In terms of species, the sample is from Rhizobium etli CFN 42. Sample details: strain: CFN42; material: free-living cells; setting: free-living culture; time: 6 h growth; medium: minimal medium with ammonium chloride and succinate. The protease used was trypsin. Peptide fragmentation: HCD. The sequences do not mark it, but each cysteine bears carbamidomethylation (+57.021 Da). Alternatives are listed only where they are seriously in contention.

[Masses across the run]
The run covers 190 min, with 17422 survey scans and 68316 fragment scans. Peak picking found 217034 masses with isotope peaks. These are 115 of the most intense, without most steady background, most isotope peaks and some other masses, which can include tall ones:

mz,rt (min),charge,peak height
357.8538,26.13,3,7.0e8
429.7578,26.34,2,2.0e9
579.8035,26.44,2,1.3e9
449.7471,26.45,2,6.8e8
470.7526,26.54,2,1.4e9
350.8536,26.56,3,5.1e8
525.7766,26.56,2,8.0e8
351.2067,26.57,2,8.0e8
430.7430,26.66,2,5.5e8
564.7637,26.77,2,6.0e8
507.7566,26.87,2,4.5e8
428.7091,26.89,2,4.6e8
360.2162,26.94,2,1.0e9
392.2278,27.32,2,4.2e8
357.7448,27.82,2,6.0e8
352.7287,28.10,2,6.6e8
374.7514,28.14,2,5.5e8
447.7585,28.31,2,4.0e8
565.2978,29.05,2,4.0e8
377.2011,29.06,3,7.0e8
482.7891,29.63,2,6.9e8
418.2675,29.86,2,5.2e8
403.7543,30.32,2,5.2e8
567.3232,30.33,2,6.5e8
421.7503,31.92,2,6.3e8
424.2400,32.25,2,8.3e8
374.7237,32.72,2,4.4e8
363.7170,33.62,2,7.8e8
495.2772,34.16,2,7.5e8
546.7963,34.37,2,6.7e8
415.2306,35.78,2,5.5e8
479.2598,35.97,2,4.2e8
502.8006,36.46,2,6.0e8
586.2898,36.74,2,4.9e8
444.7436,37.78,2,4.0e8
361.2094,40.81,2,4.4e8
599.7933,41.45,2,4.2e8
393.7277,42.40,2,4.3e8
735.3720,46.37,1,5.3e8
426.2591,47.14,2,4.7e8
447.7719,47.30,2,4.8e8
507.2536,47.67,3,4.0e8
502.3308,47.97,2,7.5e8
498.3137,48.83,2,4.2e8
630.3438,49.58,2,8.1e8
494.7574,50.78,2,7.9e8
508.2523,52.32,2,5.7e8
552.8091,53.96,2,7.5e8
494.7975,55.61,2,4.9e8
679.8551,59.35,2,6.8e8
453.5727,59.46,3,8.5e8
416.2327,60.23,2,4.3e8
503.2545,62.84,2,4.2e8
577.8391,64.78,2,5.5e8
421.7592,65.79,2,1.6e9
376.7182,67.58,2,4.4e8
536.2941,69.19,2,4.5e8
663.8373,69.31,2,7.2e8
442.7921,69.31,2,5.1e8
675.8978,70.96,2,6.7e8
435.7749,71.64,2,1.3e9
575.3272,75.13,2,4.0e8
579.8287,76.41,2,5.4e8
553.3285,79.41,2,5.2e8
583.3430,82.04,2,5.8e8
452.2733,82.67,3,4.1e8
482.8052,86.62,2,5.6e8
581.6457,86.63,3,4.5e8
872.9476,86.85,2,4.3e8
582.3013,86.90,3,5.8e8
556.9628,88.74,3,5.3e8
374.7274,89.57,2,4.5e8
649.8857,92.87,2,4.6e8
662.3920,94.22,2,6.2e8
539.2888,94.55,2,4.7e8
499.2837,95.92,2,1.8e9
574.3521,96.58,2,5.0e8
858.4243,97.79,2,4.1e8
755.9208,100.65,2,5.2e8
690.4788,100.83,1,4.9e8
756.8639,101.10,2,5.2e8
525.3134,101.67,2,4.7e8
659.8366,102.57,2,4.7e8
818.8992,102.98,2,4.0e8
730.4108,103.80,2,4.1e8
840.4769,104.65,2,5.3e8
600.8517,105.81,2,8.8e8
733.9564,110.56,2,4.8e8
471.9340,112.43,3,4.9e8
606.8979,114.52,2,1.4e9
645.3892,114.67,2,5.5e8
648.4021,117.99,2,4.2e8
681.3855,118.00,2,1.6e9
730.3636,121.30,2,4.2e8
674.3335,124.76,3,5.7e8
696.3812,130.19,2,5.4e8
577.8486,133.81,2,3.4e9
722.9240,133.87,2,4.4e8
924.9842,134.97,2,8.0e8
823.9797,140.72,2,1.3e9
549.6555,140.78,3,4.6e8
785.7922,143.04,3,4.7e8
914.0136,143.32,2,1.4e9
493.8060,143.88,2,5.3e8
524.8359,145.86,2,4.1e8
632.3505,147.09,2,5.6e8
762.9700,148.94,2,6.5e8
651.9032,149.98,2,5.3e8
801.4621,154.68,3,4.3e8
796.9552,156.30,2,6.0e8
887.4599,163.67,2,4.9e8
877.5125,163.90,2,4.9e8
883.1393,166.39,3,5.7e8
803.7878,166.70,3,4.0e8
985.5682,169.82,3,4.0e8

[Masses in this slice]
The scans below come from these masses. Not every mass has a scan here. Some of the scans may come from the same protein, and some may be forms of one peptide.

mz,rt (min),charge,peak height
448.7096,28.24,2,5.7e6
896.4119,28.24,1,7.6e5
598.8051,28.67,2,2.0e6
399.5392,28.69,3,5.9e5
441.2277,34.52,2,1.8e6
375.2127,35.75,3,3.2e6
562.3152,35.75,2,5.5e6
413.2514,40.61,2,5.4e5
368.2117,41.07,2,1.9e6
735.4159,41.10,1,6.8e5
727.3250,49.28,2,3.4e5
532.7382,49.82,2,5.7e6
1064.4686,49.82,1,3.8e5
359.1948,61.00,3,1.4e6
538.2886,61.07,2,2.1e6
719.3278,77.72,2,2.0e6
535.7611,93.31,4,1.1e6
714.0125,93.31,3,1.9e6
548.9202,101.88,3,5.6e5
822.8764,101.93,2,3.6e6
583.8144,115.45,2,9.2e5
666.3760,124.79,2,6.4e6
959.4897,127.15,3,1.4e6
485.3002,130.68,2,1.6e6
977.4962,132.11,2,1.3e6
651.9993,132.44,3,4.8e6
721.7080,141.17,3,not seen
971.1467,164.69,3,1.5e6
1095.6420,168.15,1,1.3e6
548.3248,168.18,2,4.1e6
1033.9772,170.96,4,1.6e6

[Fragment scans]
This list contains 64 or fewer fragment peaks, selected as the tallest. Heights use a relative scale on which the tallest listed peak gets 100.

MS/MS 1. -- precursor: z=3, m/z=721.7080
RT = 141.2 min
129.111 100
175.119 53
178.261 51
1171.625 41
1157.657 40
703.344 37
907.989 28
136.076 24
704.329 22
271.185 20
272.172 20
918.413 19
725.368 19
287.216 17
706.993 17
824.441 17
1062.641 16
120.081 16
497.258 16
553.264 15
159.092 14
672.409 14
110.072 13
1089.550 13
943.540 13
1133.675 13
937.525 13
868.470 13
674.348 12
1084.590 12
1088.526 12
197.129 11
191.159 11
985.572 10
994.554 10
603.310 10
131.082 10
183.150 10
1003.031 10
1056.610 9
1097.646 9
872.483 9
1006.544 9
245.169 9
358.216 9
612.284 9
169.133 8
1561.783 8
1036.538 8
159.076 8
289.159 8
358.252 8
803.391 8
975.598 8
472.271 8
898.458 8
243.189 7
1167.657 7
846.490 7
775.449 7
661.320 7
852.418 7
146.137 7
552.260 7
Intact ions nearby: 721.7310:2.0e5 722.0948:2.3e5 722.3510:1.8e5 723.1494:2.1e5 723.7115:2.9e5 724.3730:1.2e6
Top hit: SAPLPHPYVLGLDEAEEGLR
Estimated probability: 90%
Source protein: Oxidoreductase protein (RHE_CH01518, Q2KA15)
Marked peaks: 175.119 (y(1)+), 603.310 (y(5)+), 674.348 (y(6)+), 803.391 (y(7)+), 918.413 (y(8)+), 1088.526 (y(10)+), 1003.031 (y(18)++), 159.076 (b(2)+), 131.082 (a(2)+), 110.072 (imm. H), 136.076 (imm. Y)

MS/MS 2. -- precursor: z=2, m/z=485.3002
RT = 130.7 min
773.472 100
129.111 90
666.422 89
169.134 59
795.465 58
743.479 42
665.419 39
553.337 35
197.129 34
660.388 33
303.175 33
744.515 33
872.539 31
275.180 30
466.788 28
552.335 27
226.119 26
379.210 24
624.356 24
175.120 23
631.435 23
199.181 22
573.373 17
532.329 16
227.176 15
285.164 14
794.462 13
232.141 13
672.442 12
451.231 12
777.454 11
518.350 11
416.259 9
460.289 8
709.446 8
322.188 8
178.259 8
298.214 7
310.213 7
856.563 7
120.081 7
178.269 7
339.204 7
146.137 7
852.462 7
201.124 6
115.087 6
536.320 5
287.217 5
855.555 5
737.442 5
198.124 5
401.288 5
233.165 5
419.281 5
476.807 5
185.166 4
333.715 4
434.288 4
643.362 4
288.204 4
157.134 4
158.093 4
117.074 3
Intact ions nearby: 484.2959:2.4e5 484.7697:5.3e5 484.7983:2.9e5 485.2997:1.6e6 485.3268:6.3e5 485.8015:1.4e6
Top hit: PVLQMILR
Estimated probability: 99%
Source protein: Small ribosomal subunit protein uS9 (rpsI, Q2K9W4)
Marked peaks: 175.120 (y(1)+), 288.204 (y(2)+), 401.288 (y(3)+), 532.329 (y(4)+), 660.388 (y(5)+), 773.472 (y(6)+), 872.539 (y(7)+), 197.129 (b(2)+), 310.213 (b(3)+), 158.093 (y(1)-NH3+), 643.362 (y(5)-NH3+), 322.188 (y(5)-NH3++), 169.134 (a(2)+)

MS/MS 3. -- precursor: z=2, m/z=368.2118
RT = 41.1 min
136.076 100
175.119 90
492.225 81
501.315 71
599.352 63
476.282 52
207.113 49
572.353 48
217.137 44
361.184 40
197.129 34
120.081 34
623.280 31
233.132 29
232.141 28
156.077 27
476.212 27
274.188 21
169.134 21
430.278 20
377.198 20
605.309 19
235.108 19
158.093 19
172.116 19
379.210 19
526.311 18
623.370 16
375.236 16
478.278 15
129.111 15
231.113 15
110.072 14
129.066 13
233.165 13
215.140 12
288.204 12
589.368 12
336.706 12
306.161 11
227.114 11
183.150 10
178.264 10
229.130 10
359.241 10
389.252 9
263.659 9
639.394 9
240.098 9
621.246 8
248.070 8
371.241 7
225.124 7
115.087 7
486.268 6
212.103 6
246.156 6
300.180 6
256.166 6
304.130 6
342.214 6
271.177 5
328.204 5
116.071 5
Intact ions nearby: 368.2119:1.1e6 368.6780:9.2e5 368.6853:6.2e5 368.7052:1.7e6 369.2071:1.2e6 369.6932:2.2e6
Top hit: YAAALAR
Estimated probability: 99%
Source protein: aldehyde dehydrogenase (NAD(+)) (RHE_CH01722, Q2K9G9)
Marked peaks: 175.119 (y(1)+), 246.156 (y(2)+), 359.241 (y(3)+), 430.278 (y(4)+), 501.315 (y(5)+), 572.353 (y(6)+), 235.108 (b(2)+), 158.093 (y(1)-NH3+), 229.130 (y(2)-NH3+), 342.214 (y(3)-NH3+), 207.113 (a(2)+), 256.166 (int. AAL), 136.076 (imm. Y)

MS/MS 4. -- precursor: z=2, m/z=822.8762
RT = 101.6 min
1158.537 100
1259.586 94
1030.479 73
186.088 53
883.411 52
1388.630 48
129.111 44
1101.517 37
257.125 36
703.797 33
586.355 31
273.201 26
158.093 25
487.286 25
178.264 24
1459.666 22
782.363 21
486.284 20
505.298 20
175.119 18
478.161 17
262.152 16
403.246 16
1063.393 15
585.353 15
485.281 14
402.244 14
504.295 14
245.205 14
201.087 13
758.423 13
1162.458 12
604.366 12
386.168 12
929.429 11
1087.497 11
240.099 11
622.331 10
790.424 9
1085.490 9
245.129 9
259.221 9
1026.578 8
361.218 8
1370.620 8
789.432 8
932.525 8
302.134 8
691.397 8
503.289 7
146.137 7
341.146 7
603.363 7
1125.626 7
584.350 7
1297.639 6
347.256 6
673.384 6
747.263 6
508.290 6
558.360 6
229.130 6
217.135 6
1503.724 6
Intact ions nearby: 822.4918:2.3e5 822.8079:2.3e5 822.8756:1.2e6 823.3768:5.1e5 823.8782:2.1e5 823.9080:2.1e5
Top hit: NAAETGAFTCNFVSR
Estimated probability: 99%
Source protein: Hypothetical conserved protein (RHE_CH02193, Q2K862)
Marked peaks: 175.119 (y(1)+), 262.152 (y(2)+), 361.218 (y(3)+), 508.290 (y(4)+), 622.331 (y(5)+), 782.363 (y(6)+), 883.411 (y(7)+), 1030.479 (y(8)+), 1101.517 (y(9)+), 1158.537 (y(10)+), 1259.586 (y(11)+), 1388.630 (y(12)+), 1459.666 (y(13)+), 186.088 (b(2)+), 257.125 (b(3)+), 386.168 (b(4)+), 1370.620 (y(12)-H2O+), 240.099 (b(3)-NH3+), 158.093 (a(2)+), 229.130 (a(3)+), 201.087 (int. AE), 302.134 (int. AET)

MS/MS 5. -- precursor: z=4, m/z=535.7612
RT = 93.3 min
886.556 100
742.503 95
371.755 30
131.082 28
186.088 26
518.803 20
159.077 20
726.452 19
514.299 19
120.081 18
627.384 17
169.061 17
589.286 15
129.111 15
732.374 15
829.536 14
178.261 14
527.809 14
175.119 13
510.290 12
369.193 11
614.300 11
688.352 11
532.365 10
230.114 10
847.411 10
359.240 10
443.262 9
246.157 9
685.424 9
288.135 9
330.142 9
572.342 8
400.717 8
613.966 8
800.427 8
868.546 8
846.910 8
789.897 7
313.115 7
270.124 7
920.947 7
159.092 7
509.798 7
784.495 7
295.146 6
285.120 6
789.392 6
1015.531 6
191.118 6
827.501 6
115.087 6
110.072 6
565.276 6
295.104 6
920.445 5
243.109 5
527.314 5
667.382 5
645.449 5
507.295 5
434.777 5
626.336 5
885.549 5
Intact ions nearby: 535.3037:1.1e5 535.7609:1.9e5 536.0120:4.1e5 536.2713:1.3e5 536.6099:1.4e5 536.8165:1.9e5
Top hit: SAAAFDNPDHVDIVVHNYR
Estimated probability: 99%
Source protein: Probable epoxide hydrolase protein (RHE_CH02414, Q2K7J4)
Marked peaks: 175.119 (y(1)+), 589.286 (y(4)+), 295.146 (y(4)++), 688.352 (y(5)+), 1015.531 (y(8)+), 626.336 (y(10)++), 732.374 (y(12)++), 789.392 (y(13)++), 846.910 (y(14)++), 920.445 (y(15)++), 613.966 (y(15)+++), 159.077 (b(2)+), 230.114 (b(3)+), 131.082 (a(2)+), 110.072 (imm. H), 120.081 (imm. F), 614.300 (y(15)+++ isotope), 789.897 (y(13)++ isotope), 847.411 (y(14)++ isotope), 920.947 (y(15)++ isotope)

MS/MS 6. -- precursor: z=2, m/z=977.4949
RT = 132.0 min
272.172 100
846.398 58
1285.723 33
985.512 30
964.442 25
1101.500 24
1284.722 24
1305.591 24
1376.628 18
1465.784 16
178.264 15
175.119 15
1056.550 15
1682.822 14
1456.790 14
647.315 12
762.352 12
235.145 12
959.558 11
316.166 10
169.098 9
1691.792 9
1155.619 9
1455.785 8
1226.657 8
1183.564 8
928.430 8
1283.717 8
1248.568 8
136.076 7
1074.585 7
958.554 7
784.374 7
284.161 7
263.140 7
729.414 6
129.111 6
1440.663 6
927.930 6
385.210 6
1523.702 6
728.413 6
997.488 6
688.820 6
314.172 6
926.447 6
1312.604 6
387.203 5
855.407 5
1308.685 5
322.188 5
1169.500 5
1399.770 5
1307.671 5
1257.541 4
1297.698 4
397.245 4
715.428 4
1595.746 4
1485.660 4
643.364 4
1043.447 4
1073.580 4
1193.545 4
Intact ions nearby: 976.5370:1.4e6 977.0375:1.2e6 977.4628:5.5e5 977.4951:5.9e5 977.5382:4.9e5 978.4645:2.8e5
Top hit: LTSLVQEWAAAHPYDPR
Estimated probability: 99%
Source protein: Probable molecular chaperone protein, DnaJ family (RHE_PB00097, Q2K225)
Marked peaks: 175.119 (y(1)+), 272.172 (y(2)+), 387.203 (y(3)+), 647.315 (y(5)+), 784.374 (y(6)+), 855.407 (y(7)+), 926.447 (y(8)+), 997.488 (y(9)+), 1183.564 (y(10)+), 1312.604 (y(11)+), 1440.663 (y(12)+), 1307.671 (b(12)+), 1682.822 (b(15)+), 284.161 (b(3)-H2O+), 397.245 (b(4)-H2O+), 136.076 (imm. Y), 1308.685 (b(12)+ isotope)
Likely co-fragmented peptide: VYPAFAGFHGMEETIER (2+, m/z 977.46): 263.140 (b(2)+), 964.442 (y(8)+), 1101.500 (y(9)+), 1248.568 (y(10)+), 1305.591 (y(11)+), 1376.628 (y(12)+), 1523.702 (y(13)+), 1691.792 (y(15)+)

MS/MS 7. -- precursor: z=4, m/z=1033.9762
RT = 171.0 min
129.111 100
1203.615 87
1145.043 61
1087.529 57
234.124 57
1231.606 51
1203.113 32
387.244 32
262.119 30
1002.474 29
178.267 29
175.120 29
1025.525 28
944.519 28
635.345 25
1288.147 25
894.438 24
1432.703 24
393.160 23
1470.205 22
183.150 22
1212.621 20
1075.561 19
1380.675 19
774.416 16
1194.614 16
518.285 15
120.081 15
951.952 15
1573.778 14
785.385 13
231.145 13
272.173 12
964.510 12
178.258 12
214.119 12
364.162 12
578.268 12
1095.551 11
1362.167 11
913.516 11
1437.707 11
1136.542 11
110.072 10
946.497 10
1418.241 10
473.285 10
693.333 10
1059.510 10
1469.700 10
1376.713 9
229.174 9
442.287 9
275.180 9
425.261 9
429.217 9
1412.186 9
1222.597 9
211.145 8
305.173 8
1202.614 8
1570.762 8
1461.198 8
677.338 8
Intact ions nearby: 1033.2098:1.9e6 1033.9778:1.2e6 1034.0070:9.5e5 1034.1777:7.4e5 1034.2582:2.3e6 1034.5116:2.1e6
Top hit: not identified

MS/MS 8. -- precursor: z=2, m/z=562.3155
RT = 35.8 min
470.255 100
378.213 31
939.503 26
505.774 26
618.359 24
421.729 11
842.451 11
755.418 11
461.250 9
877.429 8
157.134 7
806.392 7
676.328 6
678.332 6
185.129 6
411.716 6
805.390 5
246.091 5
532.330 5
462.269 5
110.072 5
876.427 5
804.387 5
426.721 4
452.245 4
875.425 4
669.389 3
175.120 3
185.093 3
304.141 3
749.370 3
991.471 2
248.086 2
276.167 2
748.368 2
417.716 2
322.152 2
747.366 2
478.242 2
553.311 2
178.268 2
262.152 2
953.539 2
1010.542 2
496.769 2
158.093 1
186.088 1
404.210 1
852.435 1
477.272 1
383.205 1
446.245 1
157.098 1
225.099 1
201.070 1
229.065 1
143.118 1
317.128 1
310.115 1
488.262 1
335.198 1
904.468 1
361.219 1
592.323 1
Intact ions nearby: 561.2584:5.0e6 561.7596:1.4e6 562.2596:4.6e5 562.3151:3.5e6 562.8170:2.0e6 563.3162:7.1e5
Top hit: IAPSHGVTVSR
Estimated probability: 99%
Source protein: aldehyde dehydrogenase (NAD(+)) (RHE_CH01722, Q2K9G9)
Marked peaks: 175.120 (y(1)+), 262.152 (y(2)+), 361.219 (y(3)+), 462.269 (y(4)+), 618.359 (y(6)+), 755.418 (y(7)+), 378.213 (y(7)++), 842.451 (y(8)+), 421.729 (y(8)++), 939.503 (y(9)+), 470.255 (y(9)++), 1010.542 (y(10)+), 505.774 (y(10)++), 185.129 (b(2)+), 158.093 (y(1)-NH3+), 461.250 (y(9)-H2O++), 496.769 (y(10)-H2O++), 488.262 (b(5)-H2O+), 157.134 (a(2)+), 553.311 (parent-H2O++), 157.098 (int. GV), 185.093 (int. PS), 225.099 (int. SH), 304.141 (int. PSH-H2O), 322.152 (int. PSH), 478.242 (int. PSHGV), 110.072 (imm. H)

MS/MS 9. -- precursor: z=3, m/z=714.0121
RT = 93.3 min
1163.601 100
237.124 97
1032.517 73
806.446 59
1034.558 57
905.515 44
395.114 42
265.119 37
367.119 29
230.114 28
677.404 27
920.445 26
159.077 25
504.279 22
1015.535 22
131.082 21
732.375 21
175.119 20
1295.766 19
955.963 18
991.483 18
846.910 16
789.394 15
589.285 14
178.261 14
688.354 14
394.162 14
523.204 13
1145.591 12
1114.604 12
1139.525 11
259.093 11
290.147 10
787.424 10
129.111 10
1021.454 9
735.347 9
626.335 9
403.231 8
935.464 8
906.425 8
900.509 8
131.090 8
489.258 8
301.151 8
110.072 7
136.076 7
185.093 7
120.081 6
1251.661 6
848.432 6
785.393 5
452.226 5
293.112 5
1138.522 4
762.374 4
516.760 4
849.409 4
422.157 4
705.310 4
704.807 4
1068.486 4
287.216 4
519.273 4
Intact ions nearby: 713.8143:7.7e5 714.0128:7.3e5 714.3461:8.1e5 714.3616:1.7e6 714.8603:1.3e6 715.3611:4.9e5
The same neutral mass as scan 5, in a different charge state and at about the same time. Shared peaks include scan 5's y(4)+, y(5)+, y(8)+, y(10)++, y(12)++, y(13)++, y(14)++ and y(15)++.
Top hit: SAAAFDNPDHVDIVVHNYR
Estimated probability: 99%
Source protein: Probable epoxide hydrolase protein (RHE_CH02414, Q2K7J4)
Marked peaks: 175.119 (y(1)+), 452.226 (y(3)+), 589.285 (y(4)+), 688.354 (y(5)+), 787.424 (y(6)+), 900.509 (y(7)+), 1015.535 (y(8)+), 1114.604 (y(9)+), 1251.661 (y(10)+), 626.335 (y(10)++), 732.375 (y(12)++), 789.394 (y(13)++), 846.910 (y(14)++), 920.445 (y(15)++), 955.963 (y(16)++), 991.483 (y(17)++), 159.077 (b(2)+), 230.114 (b(3)+), 301.151 (b(4)+), 131.082 (a(2)+), 110.072 (imm. H), 120.081 (imm. F), 136.076 (imm. Y)

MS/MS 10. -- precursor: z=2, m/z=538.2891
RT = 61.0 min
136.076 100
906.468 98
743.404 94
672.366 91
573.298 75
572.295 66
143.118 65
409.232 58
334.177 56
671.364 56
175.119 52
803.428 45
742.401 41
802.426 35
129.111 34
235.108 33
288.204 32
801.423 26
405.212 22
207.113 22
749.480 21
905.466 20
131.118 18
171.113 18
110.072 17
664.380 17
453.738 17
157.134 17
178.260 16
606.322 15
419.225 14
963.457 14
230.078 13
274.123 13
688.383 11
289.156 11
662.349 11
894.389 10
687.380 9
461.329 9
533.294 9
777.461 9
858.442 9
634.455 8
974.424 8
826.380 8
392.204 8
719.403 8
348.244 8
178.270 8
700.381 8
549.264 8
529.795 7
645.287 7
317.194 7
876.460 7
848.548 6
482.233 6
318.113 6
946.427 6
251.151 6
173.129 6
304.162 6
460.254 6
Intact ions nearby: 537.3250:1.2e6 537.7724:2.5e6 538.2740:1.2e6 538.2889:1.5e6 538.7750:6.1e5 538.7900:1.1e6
Top hit: GIYAVYPHR
Estimated probability: 99%
Source protein: HTH-type transcriptional regulator TtuA (RHE_CH03630, Q2K451)
Marked peaks: 175.119 (y(1)+), 409.232 (y(3)+), 572.295 (y(4)+), 671.364 (y(5)+), 742.401 (y(6)+), 905.466 (y(7)+), 171.113 (b(2)+), 334.177 (b(3)+), 405.212 (b(4)+), 392.204 (y(3)-NH3+), 143.118 (a(2)+), 110.072 (imm. H), 136.076 (imm. Y)

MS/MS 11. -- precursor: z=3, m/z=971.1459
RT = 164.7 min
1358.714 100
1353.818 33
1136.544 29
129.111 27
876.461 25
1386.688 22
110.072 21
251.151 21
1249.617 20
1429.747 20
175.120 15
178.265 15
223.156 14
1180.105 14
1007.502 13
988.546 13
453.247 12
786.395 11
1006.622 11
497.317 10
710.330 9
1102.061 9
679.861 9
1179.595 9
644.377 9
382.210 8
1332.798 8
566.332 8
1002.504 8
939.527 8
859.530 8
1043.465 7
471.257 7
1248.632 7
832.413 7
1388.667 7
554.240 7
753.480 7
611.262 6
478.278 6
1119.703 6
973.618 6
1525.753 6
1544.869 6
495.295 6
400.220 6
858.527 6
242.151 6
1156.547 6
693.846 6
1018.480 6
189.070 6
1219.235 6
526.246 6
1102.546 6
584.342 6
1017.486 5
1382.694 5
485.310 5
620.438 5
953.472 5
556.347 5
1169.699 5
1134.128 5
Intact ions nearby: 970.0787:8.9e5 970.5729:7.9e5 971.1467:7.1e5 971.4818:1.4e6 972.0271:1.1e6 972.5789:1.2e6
Top hit: GMVEHGVFGELQQIHIEMPQESFLR
Estimated probability: 99%
Source protein: Oxidoreductase protein (RHE_CH01518, Q2KA15)
Marked peaks: 175.120 (y(1)+), 876.461 (y(7)+), 1007.502 (y(8)+), 1136.544 (y(9)+), 1249.617 (y(10)+), 1386.688 (y(11)+), 693.846 (y(11)++), 1179.595 (y(20)++), 189.070 (b(2)+), 554.240 (b(5)+), 611.262 (b(6)+), 710.330 (b(7)+), 1043.465 (b(10)+), 1156.547 (b(11)+), 1525.753 (b(14)+), 526.246 (a(5)+), 110.072 (imm. H), 1180.105 (y(20)++ isotope)

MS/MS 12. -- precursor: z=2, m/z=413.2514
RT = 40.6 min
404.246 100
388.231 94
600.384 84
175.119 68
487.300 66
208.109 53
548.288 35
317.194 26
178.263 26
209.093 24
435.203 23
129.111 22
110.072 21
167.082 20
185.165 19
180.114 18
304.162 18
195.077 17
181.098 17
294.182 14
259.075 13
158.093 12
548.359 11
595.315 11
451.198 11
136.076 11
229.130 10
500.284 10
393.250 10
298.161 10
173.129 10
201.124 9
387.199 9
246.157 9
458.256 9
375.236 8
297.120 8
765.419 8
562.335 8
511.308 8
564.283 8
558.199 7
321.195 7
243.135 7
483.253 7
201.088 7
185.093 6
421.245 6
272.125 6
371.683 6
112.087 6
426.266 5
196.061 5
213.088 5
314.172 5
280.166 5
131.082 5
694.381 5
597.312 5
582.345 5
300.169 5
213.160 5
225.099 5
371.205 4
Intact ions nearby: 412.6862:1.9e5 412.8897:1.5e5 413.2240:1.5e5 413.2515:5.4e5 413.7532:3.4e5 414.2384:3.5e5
Top hit: QPIVAAAR
Estimated probability: 99%
Source protein: Small ribosomal subunit protein uS9 (rpsI, Q2K9W4)
Marked peaks: 175.119 (y(1)+), 246.157 (y(2)+), 317.194 (y(3)+), 388.231 (y(4)+), 487.300 (y(5)+), 600.384 (y(6)+), 158.093 (y(1)-NH3+), 229.130 (y(2)-NH3+), 300.169 (y(3)-NH3+), 371.205 (y(4)-NH3+), 208.109 (b(2)-H2O+), 209.093 (b(2)-NH3+), 321.195 (b(3)-H2O+), 421.245 (b(4)-NH3+), 562.335 (b(6)-H2O+), 404.246 (parent-H2O++), 185.165 (int. IV-CO), 213.160 (int. IV), 112.087 (imm. R-NH3)

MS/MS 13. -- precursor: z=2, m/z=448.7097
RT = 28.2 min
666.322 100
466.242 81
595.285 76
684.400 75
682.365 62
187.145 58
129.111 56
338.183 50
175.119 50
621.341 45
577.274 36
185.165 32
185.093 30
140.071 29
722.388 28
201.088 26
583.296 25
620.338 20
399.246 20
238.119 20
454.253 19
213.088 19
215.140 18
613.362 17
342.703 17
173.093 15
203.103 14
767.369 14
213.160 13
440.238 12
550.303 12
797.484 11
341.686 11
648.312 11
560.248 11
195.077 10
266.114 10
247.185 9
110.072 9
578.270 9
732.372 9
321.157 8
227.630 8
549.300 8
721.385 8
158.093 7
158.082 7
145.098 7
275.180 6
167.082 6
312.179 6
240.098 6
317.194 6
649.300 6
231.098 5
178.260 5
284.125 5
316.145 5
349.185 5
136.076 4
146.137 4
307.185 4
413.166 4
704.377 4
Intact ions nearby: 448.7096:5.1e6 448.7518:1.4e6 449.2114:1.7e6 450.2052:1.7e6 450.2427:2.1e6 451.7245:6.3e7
Top hit: ETAEQYR
Estimated probability: 98%
Source protein: Oxidoreductase protein (RHE_CH01518, Q2KA15)
Marked peaks: 175.119 (y(1)+), 338.183 (y(2)+), 466.242 (y(3)+), 595.285 (y(4)+), 666.322 (y(5)+), 767.369 (y(6)+), 231.098 (b(2)+), 158.093 (y(1)-NH3+), 321.157 (y(2)-NH3+), 577.274 (y(4)-H2O+), 648.312 (y(5)-H2O+), 649.300 (y(5)-NH3+), 213.088 (b(2)-H2O+), 284.125 (b(3)-H2O+), 413.166 (b(4)-H2O+), 203.103 (a(2)+), 136.076 (imm. Y)

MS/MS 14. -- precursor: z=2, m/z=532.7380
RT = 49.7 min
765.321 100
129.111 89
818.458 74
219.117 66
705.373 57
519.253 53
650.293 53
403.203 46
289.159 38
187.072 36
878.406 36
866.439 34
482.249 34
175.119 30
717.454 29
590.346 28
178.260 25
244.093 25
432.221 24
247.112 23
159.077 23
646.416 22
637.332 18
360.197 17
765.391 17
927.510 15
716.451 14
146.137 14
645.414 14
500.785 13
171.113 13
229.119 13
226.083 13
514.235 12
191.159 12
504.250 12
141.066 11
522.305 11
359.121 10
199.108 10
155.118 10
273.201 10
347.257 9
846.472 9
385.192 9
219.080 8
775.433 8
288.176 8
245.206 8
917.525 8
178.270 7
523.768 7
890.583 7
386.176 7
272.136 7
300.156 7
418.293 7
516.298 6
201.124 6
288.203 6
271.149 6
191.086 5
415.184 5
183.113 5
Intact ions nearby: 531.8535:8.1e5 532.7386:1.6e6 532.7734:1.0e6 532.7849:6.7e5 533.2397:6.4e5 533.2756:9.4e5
Top hit: GEIDMSGAER
Estimated probability: 99%
Source protein: Probable molecular chaperone protein, DnaJ family (RHE_PB00097, Q2K225)
Marked peaks: 175.119 (y(1)+), 432.221 (y(4)+), 519.253 (y(5)+), 650.293 (y(6)+), 765.321 (y(7)+), 878.406 (y(8)+), 187.072 (b(2)+), 300.156 (b(3)+), 415.184 (b(4)+), 159.077 (a(2)+)

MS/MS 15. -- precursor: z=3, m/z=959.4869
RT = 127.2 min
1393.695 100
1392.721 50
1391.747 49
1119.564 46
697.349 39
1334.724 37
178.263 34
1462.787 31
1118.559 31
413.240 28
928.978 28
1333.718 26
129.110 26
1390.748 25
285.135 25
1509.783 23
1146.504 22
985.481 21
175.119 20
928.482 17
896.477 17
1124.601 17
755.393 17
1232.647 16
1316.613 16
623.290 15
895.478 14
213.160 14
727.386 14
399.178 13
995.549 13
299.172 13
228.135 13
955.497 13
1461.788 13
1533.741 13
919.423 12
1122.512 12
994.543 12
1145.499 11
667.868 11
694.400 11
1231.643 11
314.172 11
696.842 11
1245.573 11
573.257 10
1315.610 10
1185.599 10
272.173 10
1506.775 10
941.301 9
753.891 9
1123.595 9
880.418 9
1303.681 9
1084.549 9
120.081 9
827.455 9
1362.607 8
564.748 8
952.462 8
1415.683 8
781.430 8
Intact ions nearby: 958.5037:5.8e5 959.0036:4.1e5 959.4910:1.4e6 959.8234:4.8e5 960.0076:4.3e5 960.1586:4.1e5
Top hit: FHNPDNTTFAVAVAGPIEVNSPHATLR picked at isotope +1
Estimated probability: 70%
Runners-up: FHNPDN[Deamidated]TTFAVAVAGPIEVNSPHATLR (10%)
Source protein: HTH-type transcriptional regulator TtuA (RHE_CH03630, Q2K451), if the peptide is right
Marked peaks (first sequence): 175.119 (y(1)+), 694.400 (y(6)+), 781.430 (y(7)+), 895.478 (y(8)+), 994.543 (y(9)+), 1123.595 (y(10)+), 1333.718 (y(12)+), 1390.748 (y(13)+), 1461.788 (y(14)+), 285.135 (b(2)+), 399.178 (b(3)+), 1145.499 (b(10)+), 573.257 (b(10)++), 1315.610 (b(12)+), 1124.601 (y(22)-NH3++), 564.748 (b(10)-NH3++), 228.135 (int. VAG), 299.172 (int. AVAG), 120.081 (imm. F), 896.477 (y(8)+ isotope), 995.549 (y(9)+ isotope), 1146.504 (b(10)+ isotope), 1316.613 (b(12)+ isotope), 1334.724 (y(12)+ isotope), 1391.747 (y(13)+ isotope), 1462.787 (y(14)+ isotope)

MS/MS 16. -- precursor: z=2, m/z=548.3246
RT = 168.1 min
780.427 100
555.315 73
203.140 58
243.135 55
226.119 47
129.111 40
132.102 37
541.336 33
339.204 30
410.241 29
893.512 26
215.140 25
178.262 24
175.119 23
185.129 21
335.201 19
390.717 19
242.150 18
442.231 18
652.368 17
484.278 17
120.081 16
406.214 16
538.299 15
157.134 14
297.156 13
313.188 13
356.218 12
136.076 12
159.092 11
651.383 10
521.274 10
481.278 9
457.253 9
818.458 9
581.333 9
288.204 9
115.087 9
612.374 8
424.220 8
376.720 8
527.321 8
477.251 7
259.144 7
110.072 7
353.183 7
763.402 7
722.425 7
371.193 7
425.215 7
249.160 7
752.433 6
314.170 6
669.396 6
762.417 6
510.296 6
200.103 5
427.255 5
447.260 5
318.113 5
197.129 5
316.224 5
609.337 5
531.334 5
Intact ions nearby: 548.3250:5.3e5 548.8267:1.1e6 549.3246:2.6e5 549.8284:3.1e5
Top hit: LEIQAPQLAL
Estimated probability: 99%
Source protein: Oxidoreductase protein (RHE_CH01518, Q2KA15)
Marked peaks: 132.102 (y(1)+), 203.140 (y(2)+), 316.224 (y(3)+), 541.336 (y(5)+), 612.374 (y(6)+), 243.135 (b(2)+), 356.218 (b(3)+), 484.278 (b(4)+), 555.315 (b(5)+), 652.368 (b(6)+), 780.427 (b(7)+), 893.512 (b(8)+), 185.129 (y(2)-H2O+), 427.255 (y(4)-NH3+), 762.417 (b(7)-H2O+), 763.402 (b(7)-NH3+), 215.140 (a(2)+), 527.321 (a(5)+), 752.433 (a(7)+), 200.103 (int. QA), 226.119 (int. PQ), 242.150 (int. IQ), 297.156 (int. QAP), 313.188 (int. IQA), 339.204 (int. PQL), 353.183 (int. EIQ-H2O), 371.193 (int. EIQ), 410.241 (int. IQAP), 425.215 (int. QAPQ), 442.231 (int. EIQA)

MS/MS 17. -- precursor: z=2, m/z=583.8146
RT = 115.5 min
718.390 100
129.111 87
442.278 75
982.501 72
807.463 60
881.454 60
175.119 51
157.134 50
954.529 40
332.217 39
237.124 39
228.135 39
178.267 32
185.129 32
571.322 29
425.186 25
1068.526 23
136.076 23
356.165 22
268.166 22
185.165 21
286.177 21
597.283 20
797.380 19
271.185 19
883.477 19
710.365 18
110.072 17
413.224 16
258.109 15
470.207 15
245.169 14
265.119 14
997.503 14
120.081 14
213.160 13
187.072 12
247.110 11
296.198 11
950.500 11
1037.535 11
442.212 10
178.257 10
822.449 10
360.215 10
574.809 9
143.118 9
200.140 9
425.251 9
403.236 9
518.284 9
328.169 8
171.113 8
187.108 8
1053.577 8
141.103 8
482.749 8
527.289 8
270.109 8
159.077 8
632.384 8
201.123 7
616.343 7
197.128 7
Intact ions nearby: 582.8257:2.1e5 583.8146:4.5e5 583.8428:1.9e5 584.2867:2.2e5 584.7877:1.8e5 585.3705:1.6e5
Top hit: ALTYFEPGLR
Estimated probability: 99%
Source protein: Small ribosomal subunit protein uS9 (rpsI, Q2K9W4)
Marked peaks: 175.119 (y(1)+), 442.278 (y(4)+), 571.322 (y(5)+), 718.390 (y(6)+), 881.454 (y(7)+), 982.501 (y(8)+), 185.129 (b(2)+), 286.177 (b(3)+), 425.251 (y(4)-NH3+), 482.749 (y(8)-H2O++), 268.166 (b(3)-H2O+), 157.134 (a(2)+), 574.809 (parent-H2O++), 120.081 (imm. F), 136.076 (imm. Y)

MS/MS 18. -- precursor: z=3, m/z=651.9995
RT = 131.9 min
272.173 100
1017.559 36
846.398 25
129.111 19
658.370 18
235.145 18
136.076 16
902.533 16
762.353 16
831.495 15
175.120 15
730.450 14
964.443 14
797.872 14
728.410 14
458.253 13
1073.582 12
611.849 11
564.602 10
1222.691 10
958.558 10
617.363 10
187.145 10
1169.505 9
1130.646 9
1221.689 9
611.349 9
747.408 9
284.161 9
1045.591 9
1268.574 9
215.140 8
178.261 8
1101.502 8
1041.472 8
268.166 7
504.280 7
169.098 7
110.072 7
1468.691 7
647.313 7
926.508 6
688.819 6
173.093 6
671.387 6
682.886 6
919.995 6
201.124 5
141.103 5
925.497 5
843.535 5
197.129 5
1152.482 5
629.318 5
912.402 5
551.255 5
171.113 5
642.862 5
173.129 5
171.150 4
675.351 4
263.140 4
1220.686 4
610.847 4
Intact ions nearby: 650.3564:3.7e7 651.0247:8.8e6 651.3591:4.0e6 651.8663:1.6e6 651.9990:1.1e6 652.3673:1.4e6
The same neutral mass as scan 6, at another charge and at about the same time. Shared peaks include scan 6's y(1)+, y(2)+ and y(5)+.
Top hit: LTSLVQEWAAAHPYDPR
Estimated probability: 90%
Source protein: Probable molecular chaperone protein, DnaJ family (RHE_PB00097, Q2K225)
Marked peaks: 175.120 (y(1)+), 272.173 (y(2)+), 647.313 (y(5)+), 215.140 (b(2)+), 197.129 (b(2)-H2O+), 284.161 (b(3)-H2O+), 187.145 (a(2)+), 110.072 (imm. H), 136.076 (imm. Y)

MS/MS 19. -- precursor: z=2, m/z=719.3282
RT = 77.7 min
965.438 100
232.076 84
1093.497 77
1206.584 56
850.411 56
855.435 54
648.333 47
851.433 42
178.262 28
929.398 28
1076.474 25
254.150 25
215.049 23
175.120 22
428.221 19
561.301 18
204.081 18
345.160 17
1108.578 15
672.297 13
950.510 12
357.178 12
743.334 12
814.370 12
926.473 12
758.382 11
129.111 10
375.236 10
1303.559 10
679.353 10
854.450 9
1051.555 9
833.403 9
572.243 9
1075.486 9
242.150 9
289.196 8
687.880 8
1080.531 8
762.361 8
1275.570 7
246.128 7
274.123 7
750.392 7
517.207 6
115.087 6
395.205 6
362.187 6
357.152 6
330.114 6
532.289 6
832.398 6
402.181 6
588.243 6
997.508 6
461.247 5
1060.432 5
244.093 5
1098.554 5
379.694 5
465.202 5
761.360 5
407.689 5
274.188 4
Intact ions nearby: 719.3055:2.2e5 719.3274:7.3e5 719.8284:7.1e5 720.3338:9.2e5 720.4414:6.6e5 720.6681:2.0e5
Top hit: ACLQDMASGETVR
Estimated probability: 99%
Source protein: Hypothetical conserved protein (RHE_CH02339, Q2K7R7)
Marked peaks: 175.120 (y(1)+), 274.188 (y(2)+), 375.236 (y(3)+), 561.301 (y(5)+), 648.333 (y(6)+), 850.411 (y(8)+), 965.438 (y(9)+), 1093.497 (y(10)+), 1206.584 (y(11)+), 232.076 (b(2)+), 345.160 (b(3)+), 588.243 (b(5)+), 832.398 (y(8)-H2O+), 1075.486 (y(10)-H2O+), 1076.474 (y(10)-NH3+), 204.081 (a(2)+), 242.150 (int. LQ), 244.093 (int. QD), 246.128 (int. CL-CO), 274.123 (int. CL), 357.178 (int. LQD), 402.181 (int. CLQ), 517.207 (int. CLQD)

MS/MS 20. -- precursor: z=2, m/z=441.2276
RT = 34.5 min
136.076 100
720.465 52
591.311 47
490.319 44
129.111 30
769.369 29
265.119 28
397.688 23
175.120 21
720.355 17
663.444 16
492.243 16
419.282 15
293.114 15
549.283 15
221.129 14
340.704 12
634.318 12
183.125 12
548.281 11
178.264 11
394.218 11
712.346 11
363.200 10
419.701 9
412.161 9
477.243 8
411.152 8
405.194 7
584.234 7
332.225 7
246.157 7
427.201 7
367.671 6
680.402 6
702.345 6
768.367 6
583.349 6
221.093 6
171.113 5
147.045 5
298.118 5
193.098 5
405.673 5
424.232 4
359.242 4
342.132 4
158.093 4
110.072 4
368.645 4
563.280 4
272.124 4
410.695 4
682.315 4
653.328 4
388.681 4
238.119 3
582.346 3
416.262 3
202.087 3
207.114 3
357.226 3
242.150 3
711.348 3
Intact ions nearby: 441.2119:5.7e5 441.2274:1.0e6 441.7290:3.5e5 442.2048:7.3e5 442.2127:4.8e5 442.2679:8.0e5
Top hit: LGYASNTR
Estimated probability: 99%
Source protein: Probable epoxide hydrolase protein (RHE_CH02414, Q2K7J4)
Marked peaks: 175.120 (y(1)+), 477.243 (y(4)+), 548.281 (y(5)+), 711.348 (y(6)+), 768.367 (y(7)+), 171.113 (b(2)+), 492.243 (b(5)+), 158.093 (y(1)-NH3+), 136.076 (imm. Y)

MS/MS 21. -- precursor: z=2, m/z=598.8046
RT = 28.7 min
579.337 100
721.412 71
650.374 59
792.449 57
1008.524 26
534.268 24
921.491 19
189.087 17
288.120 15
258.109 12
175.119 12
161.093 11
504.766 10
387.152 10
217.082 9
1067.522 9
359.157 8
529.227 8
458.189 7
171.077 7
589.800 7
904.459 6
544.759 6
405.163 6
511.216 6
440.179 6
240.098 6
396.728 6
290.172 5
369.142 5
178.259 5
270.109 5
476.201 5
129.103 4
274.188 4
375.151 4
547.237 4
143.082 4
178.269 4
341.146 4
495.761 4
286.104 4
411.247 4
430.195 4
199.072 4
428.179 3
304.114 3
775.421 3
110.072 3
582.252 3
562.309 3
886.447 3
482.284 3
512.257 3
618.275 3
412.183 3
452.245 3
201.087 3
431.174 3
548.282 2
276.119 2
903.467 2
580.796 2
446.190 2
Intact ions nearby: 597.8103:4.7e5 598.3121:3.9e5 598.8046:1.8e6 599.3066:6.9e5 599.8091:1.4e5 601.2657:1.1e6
Top hit: TSSEAAAPAHVR
Estimated probability: 99%
Source protein: Small ribosomal subunit protein uS9 (rpsI, Q2K9W4)
Marked peaks: 175.119 (y(1)+), 274.188 (y(2)+), 411.247 (y(3)+), 482.284 (y(4)+), 579.337 (y(5)+), 650.374 (y(6)+), 721.412 (y(7)+), 792.449 (y(8)+), 396.728 (y(8)++), 921.491 (y(9)+), 1008.524 (y(10)+), 504.766 (y(10)++), 548.282 (y(11)++), 189.087 (b(2)+), 276.119 (b(3)+), 405.163 (b(4)+), 476.201 (b(5)+), 547.237 (b(6)+), 618.275 (b(7)+), 562.309 (y(5)-NH3+), 775.421 (y(8)-NH3+), 904.459 (y(9)-NH3+), 452.245 (y(9)-H2O++), 495.761 (y(10)-H2O++), 171.077 (b(2)-H2O+), 258.109 (b(3)-H2O+), 387.152 (b(4)-H2O+), 458.189 (b(5)-H2O+), 529.227 (b(6)-H2O+), 161.093 (a(2)+), 589.800 (parent-H2O++), 143.082 (int. AA), 199.072 (int. SE-H2O), 201.087 (int. EA), 217.082 (int. SE), 270.109 (int. SEA-H2O), 286.104 (int. SSE-H2O), 288.120 (int. SEA), 304.114 (int. SSE), 359.157 (int. SEAA), 375.151 (int. SSEA), 110.072 (imm. H)

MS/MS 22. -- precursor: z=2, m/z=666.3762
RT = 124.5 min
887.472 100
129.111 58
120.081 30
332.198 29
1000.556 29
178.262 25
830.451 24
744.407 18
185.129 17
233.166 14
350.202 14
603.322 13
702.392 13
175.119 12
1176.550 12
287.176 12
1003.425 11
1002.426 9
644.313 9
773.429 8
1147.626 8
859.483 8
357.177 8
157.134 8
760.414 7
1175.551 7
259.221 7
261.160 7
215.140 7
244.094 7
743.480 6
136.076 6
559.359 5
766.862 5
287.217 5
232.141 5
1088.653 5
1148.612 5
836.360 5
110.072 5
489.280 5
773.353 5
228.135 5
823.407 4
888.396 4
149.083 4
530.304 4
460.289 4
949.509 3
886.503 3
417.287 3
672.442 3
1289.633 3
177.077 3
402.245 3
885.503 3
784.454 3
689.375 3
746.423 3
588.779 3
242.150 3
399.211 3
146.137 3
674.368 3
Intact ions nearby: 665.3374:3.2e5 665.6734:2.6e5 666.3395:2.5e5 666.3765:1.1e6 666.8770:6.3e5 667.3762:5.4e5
Top hit: LAFLGGAVNSAVGR
Estimated probability: 99%
Source protein: Oxidoreductase protein (RHE_CH01518, Q2KA15)
Marked peaks: 175.119 (y(1)+), 232.141 (y(2)+), 402.245 (y(4)+), 489.280 (y(5)+), 603.322 (y(6)+), 702.392 (y(7)+), 773.429 (y(8)+), 830.451 (y(9)+), 887.472 (y(10)+), 1000.556 (y(11)+), 1147.626 (y(12)+), 185.129 (b(2)+), 332.198 (b(3)+), 157.134 (a(2)+), 228.135 (int. LGG), 233.166 (int. FL-CO), 261.160 (int. FL), 120.081 (imm. F)

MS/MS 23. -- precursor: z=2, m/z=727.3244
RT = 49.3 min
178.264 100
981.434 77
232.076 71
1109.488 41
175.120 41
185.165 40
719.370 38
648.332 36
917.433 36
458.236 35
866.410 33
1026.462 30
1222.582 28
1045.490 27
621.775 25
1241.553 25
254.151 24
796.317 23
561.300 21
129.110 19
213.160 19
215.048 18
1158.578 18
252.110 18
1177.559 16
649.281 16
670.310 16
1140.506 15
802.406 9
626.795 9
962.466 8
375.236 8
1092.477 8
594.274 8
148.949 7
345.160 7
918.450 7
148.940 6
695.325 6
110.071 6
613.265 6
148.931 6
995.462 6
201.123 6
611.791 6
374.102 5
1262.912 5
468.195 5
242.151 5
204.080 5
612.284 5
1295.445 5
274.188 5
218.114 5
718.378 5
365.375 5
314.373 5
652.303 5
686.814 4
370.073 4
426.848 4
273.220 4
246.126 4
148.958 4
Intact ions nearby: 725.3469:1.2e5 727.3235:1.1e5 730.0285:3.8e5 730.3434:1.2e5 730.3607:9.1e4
Against scan 19, the neutral mass is about 15.99 Da heavier. The peaks in common include that scan's b(2)+, b(3)+, y(1)+, y(2)+, y(3)+, y(5)+ and y(6)+. Moved by the same mass: that scan's y(8)+ to 866.410, y(9)+ to 981.434, y(10)+ to 1109.488, y(11)+ to 1222.582.
Top hit: ACLQDM[Oxidation]ASGETVR
Estimated probability: 99%
Source protein: Hypothetical conserved protein (RHE_CH02339, Q2K7R7)
Marked peaks: 175.120 (y(1)+), 274.188 (y(2)+), 375.236 (y(3)+), 561.300 (y(5)+), 648.332 (y(6)+), 719.370 (y(7)+), 866.410 (y(8)+), 981.434 (y(9)+), 1109.488 (y(10)+), 1222.582 (y(11)+), 611.791 (y(11)++), 232.076 (b(2)+), 345.160 (b(3)+), 802.406 (y(8)-CH4SO+), 917.433 (y(9)-CH4SO+), 1045.490 (y(10)-CH4SO+), 1158.578 (y(11)-CH4SO+), 204.080 (a(2)+), 695.325 (parent-CH4SO++)

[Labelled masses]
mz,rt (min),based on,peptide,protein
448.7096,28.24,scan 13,ETAEQYR,Oxidoreductase protein (Q2KA15)
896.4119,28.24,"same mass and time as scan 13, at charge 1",ETAEQYR,Oxidoreductase protein (Q2KA15)
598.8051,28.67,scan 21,TSSEAAAPAHVR,rpsI
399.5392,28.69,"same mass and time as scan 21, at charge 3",TSSEAAAPAHVR,rpsI
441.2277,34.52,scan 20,LGYASNTR,Probable epoxide hydrolase protein (Q2K7J4)
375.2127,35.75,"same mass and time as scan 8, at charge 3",IAPSHGVTVSR,aldehyde dehydrogenase (NAD(+)) (Q2K9G9)
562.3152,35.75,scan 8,IAPSHGVTVSR,aldehyde dehydrogenase (NAD(+)) (Q2K9G9)
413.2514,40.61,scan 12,QPIVAAAR,rpsI
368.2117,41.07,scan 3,YAAALAR,aldehyde dehydrogenase (NAD(+)) (Q2K9G9)
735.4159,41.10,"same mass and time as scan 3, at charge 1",YAAALAR,aldehyde dehydrogenase (NAD(+)) (Q2K9G9)
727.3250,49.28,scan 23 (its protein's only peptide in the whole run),ACLQDM[Oxidation]ASGETVR,Hypothetical conserved protein (Q2K7R7) (rests on one peptide)
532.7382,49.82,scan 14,GEIDMSGAER,"Probable molecular chaperone protein, DnaJ family (Q2K225)"
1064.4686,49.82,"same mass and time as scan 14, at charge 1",GEIDMSGAER,"Probable molecular chaperone protein, DnaJ family (Q2K225)"
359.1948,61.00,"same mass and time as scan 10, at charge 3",GIYAVYPHR,HTH-type transcriptional regulator TtuA (Q2K451)
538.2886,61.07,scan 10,GIYAVYPHR,HTH-type transcriptional regulator TtuA (Q2K451)
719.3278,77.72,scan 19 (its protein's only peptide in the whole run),ACLQDMASGETVR,Hypothetical conserved protein (Q2K7R7) (rests on one peptide)
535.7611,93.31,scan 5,SAAAFDNPDHVDIVVHNYR,Probable epoxide hydrolase protein (Q2K7J4)
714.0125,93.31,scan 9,SAAAFDNPDHVDIVVHNYR,Probable epoxide hydrolase protein (Q2K7J4)
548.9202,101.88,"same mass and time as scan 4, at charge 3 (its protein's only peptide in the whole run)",NAAETGAFTCNFVSR,Hypothetical conserved protein (Q2K862) (rests on one peptide)
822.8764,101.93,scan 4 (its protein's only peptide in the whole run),NAAETGAFTCNFVSR,Hypothetical conserved protein (Q2K862) (rests on one peptide)
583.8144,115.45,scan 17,ALTYFEPGLR,rpsI
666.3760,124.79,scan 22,LAFLGGAVNSAVGR,Oxidoreductase protein (Q2KA15)
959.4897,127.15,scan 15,FHNPDNTTFAVAVAGPIEVNSPHATLR picked at isotope +1 (uncertain),"HTH-type transcriptional regulator TtuA (Q2K451), if the peptide is right"
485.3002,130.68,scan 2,PVLQMILR,rpsI
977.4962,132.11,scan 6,LTSLVQEWAAAHPYDPR,"Probable molecular chaperone protein, DnaJ family (Q2K225)"
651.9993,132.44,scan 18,LTSLVQEWAAAHPYDPR,"Probable molecular chaperone protein, DnaJ family (Q2K225)"
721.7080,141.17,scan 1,SAPLPHPYVLGLDEAEEGLR,Oxidoreductase protein (Q2KA15)
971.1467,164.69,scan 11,GMVEHGVFGELQQIHIEMPQESFLR,Oxidoreductase protein (Q2KA15)
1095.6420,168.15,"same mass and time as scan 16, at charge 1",LEIQAPQLAL,Oxidoreductase protein (Q2KA15)
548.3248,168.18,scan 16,LEIQAPQLAL,Oxidoreductase protein (Q2KA15)
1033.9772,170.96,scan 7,unlabelled,-

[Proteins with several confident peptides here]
- Scans 1, 11, 13, 16 and 22: 5 peptides of Oxidoreductase protein (RHE_CH01518, Q2KA15). These scans cover residues 14-27, 55-61, 151-175, 346-365 and 395-404 of its 404 residues.
- Scans 2, 12, 17 and 21: 4 peptides of Small ribosomal subunit protein uS9 (rpsI, Q2K9W4). These scans cover residues 12-23, 67-82 and 111-120 of its 155 residues.
- Scans 3 and 8: 2 peptides of aldehyde dehydrogenase (NAD(+)) (RHE_CH01722, Q2K9G9). These scans cover residues 37-47 and 126-132 of its 506 residues.
- Scans 5, 9 and 20: 2 peptides of Probable epoxide hydrolase protein (RHE_CH02414, Q2K7J4). These scans cover residues 215-222 and 246-264 of its 350 residues.
- Scans 6, 14 and 18: 2 peptides of Probable molecular chaperone protein, DnaJ family (RHE_PB00097, Q2K225). These scans cover residues 68-77 and 283-299 of its 304 residues.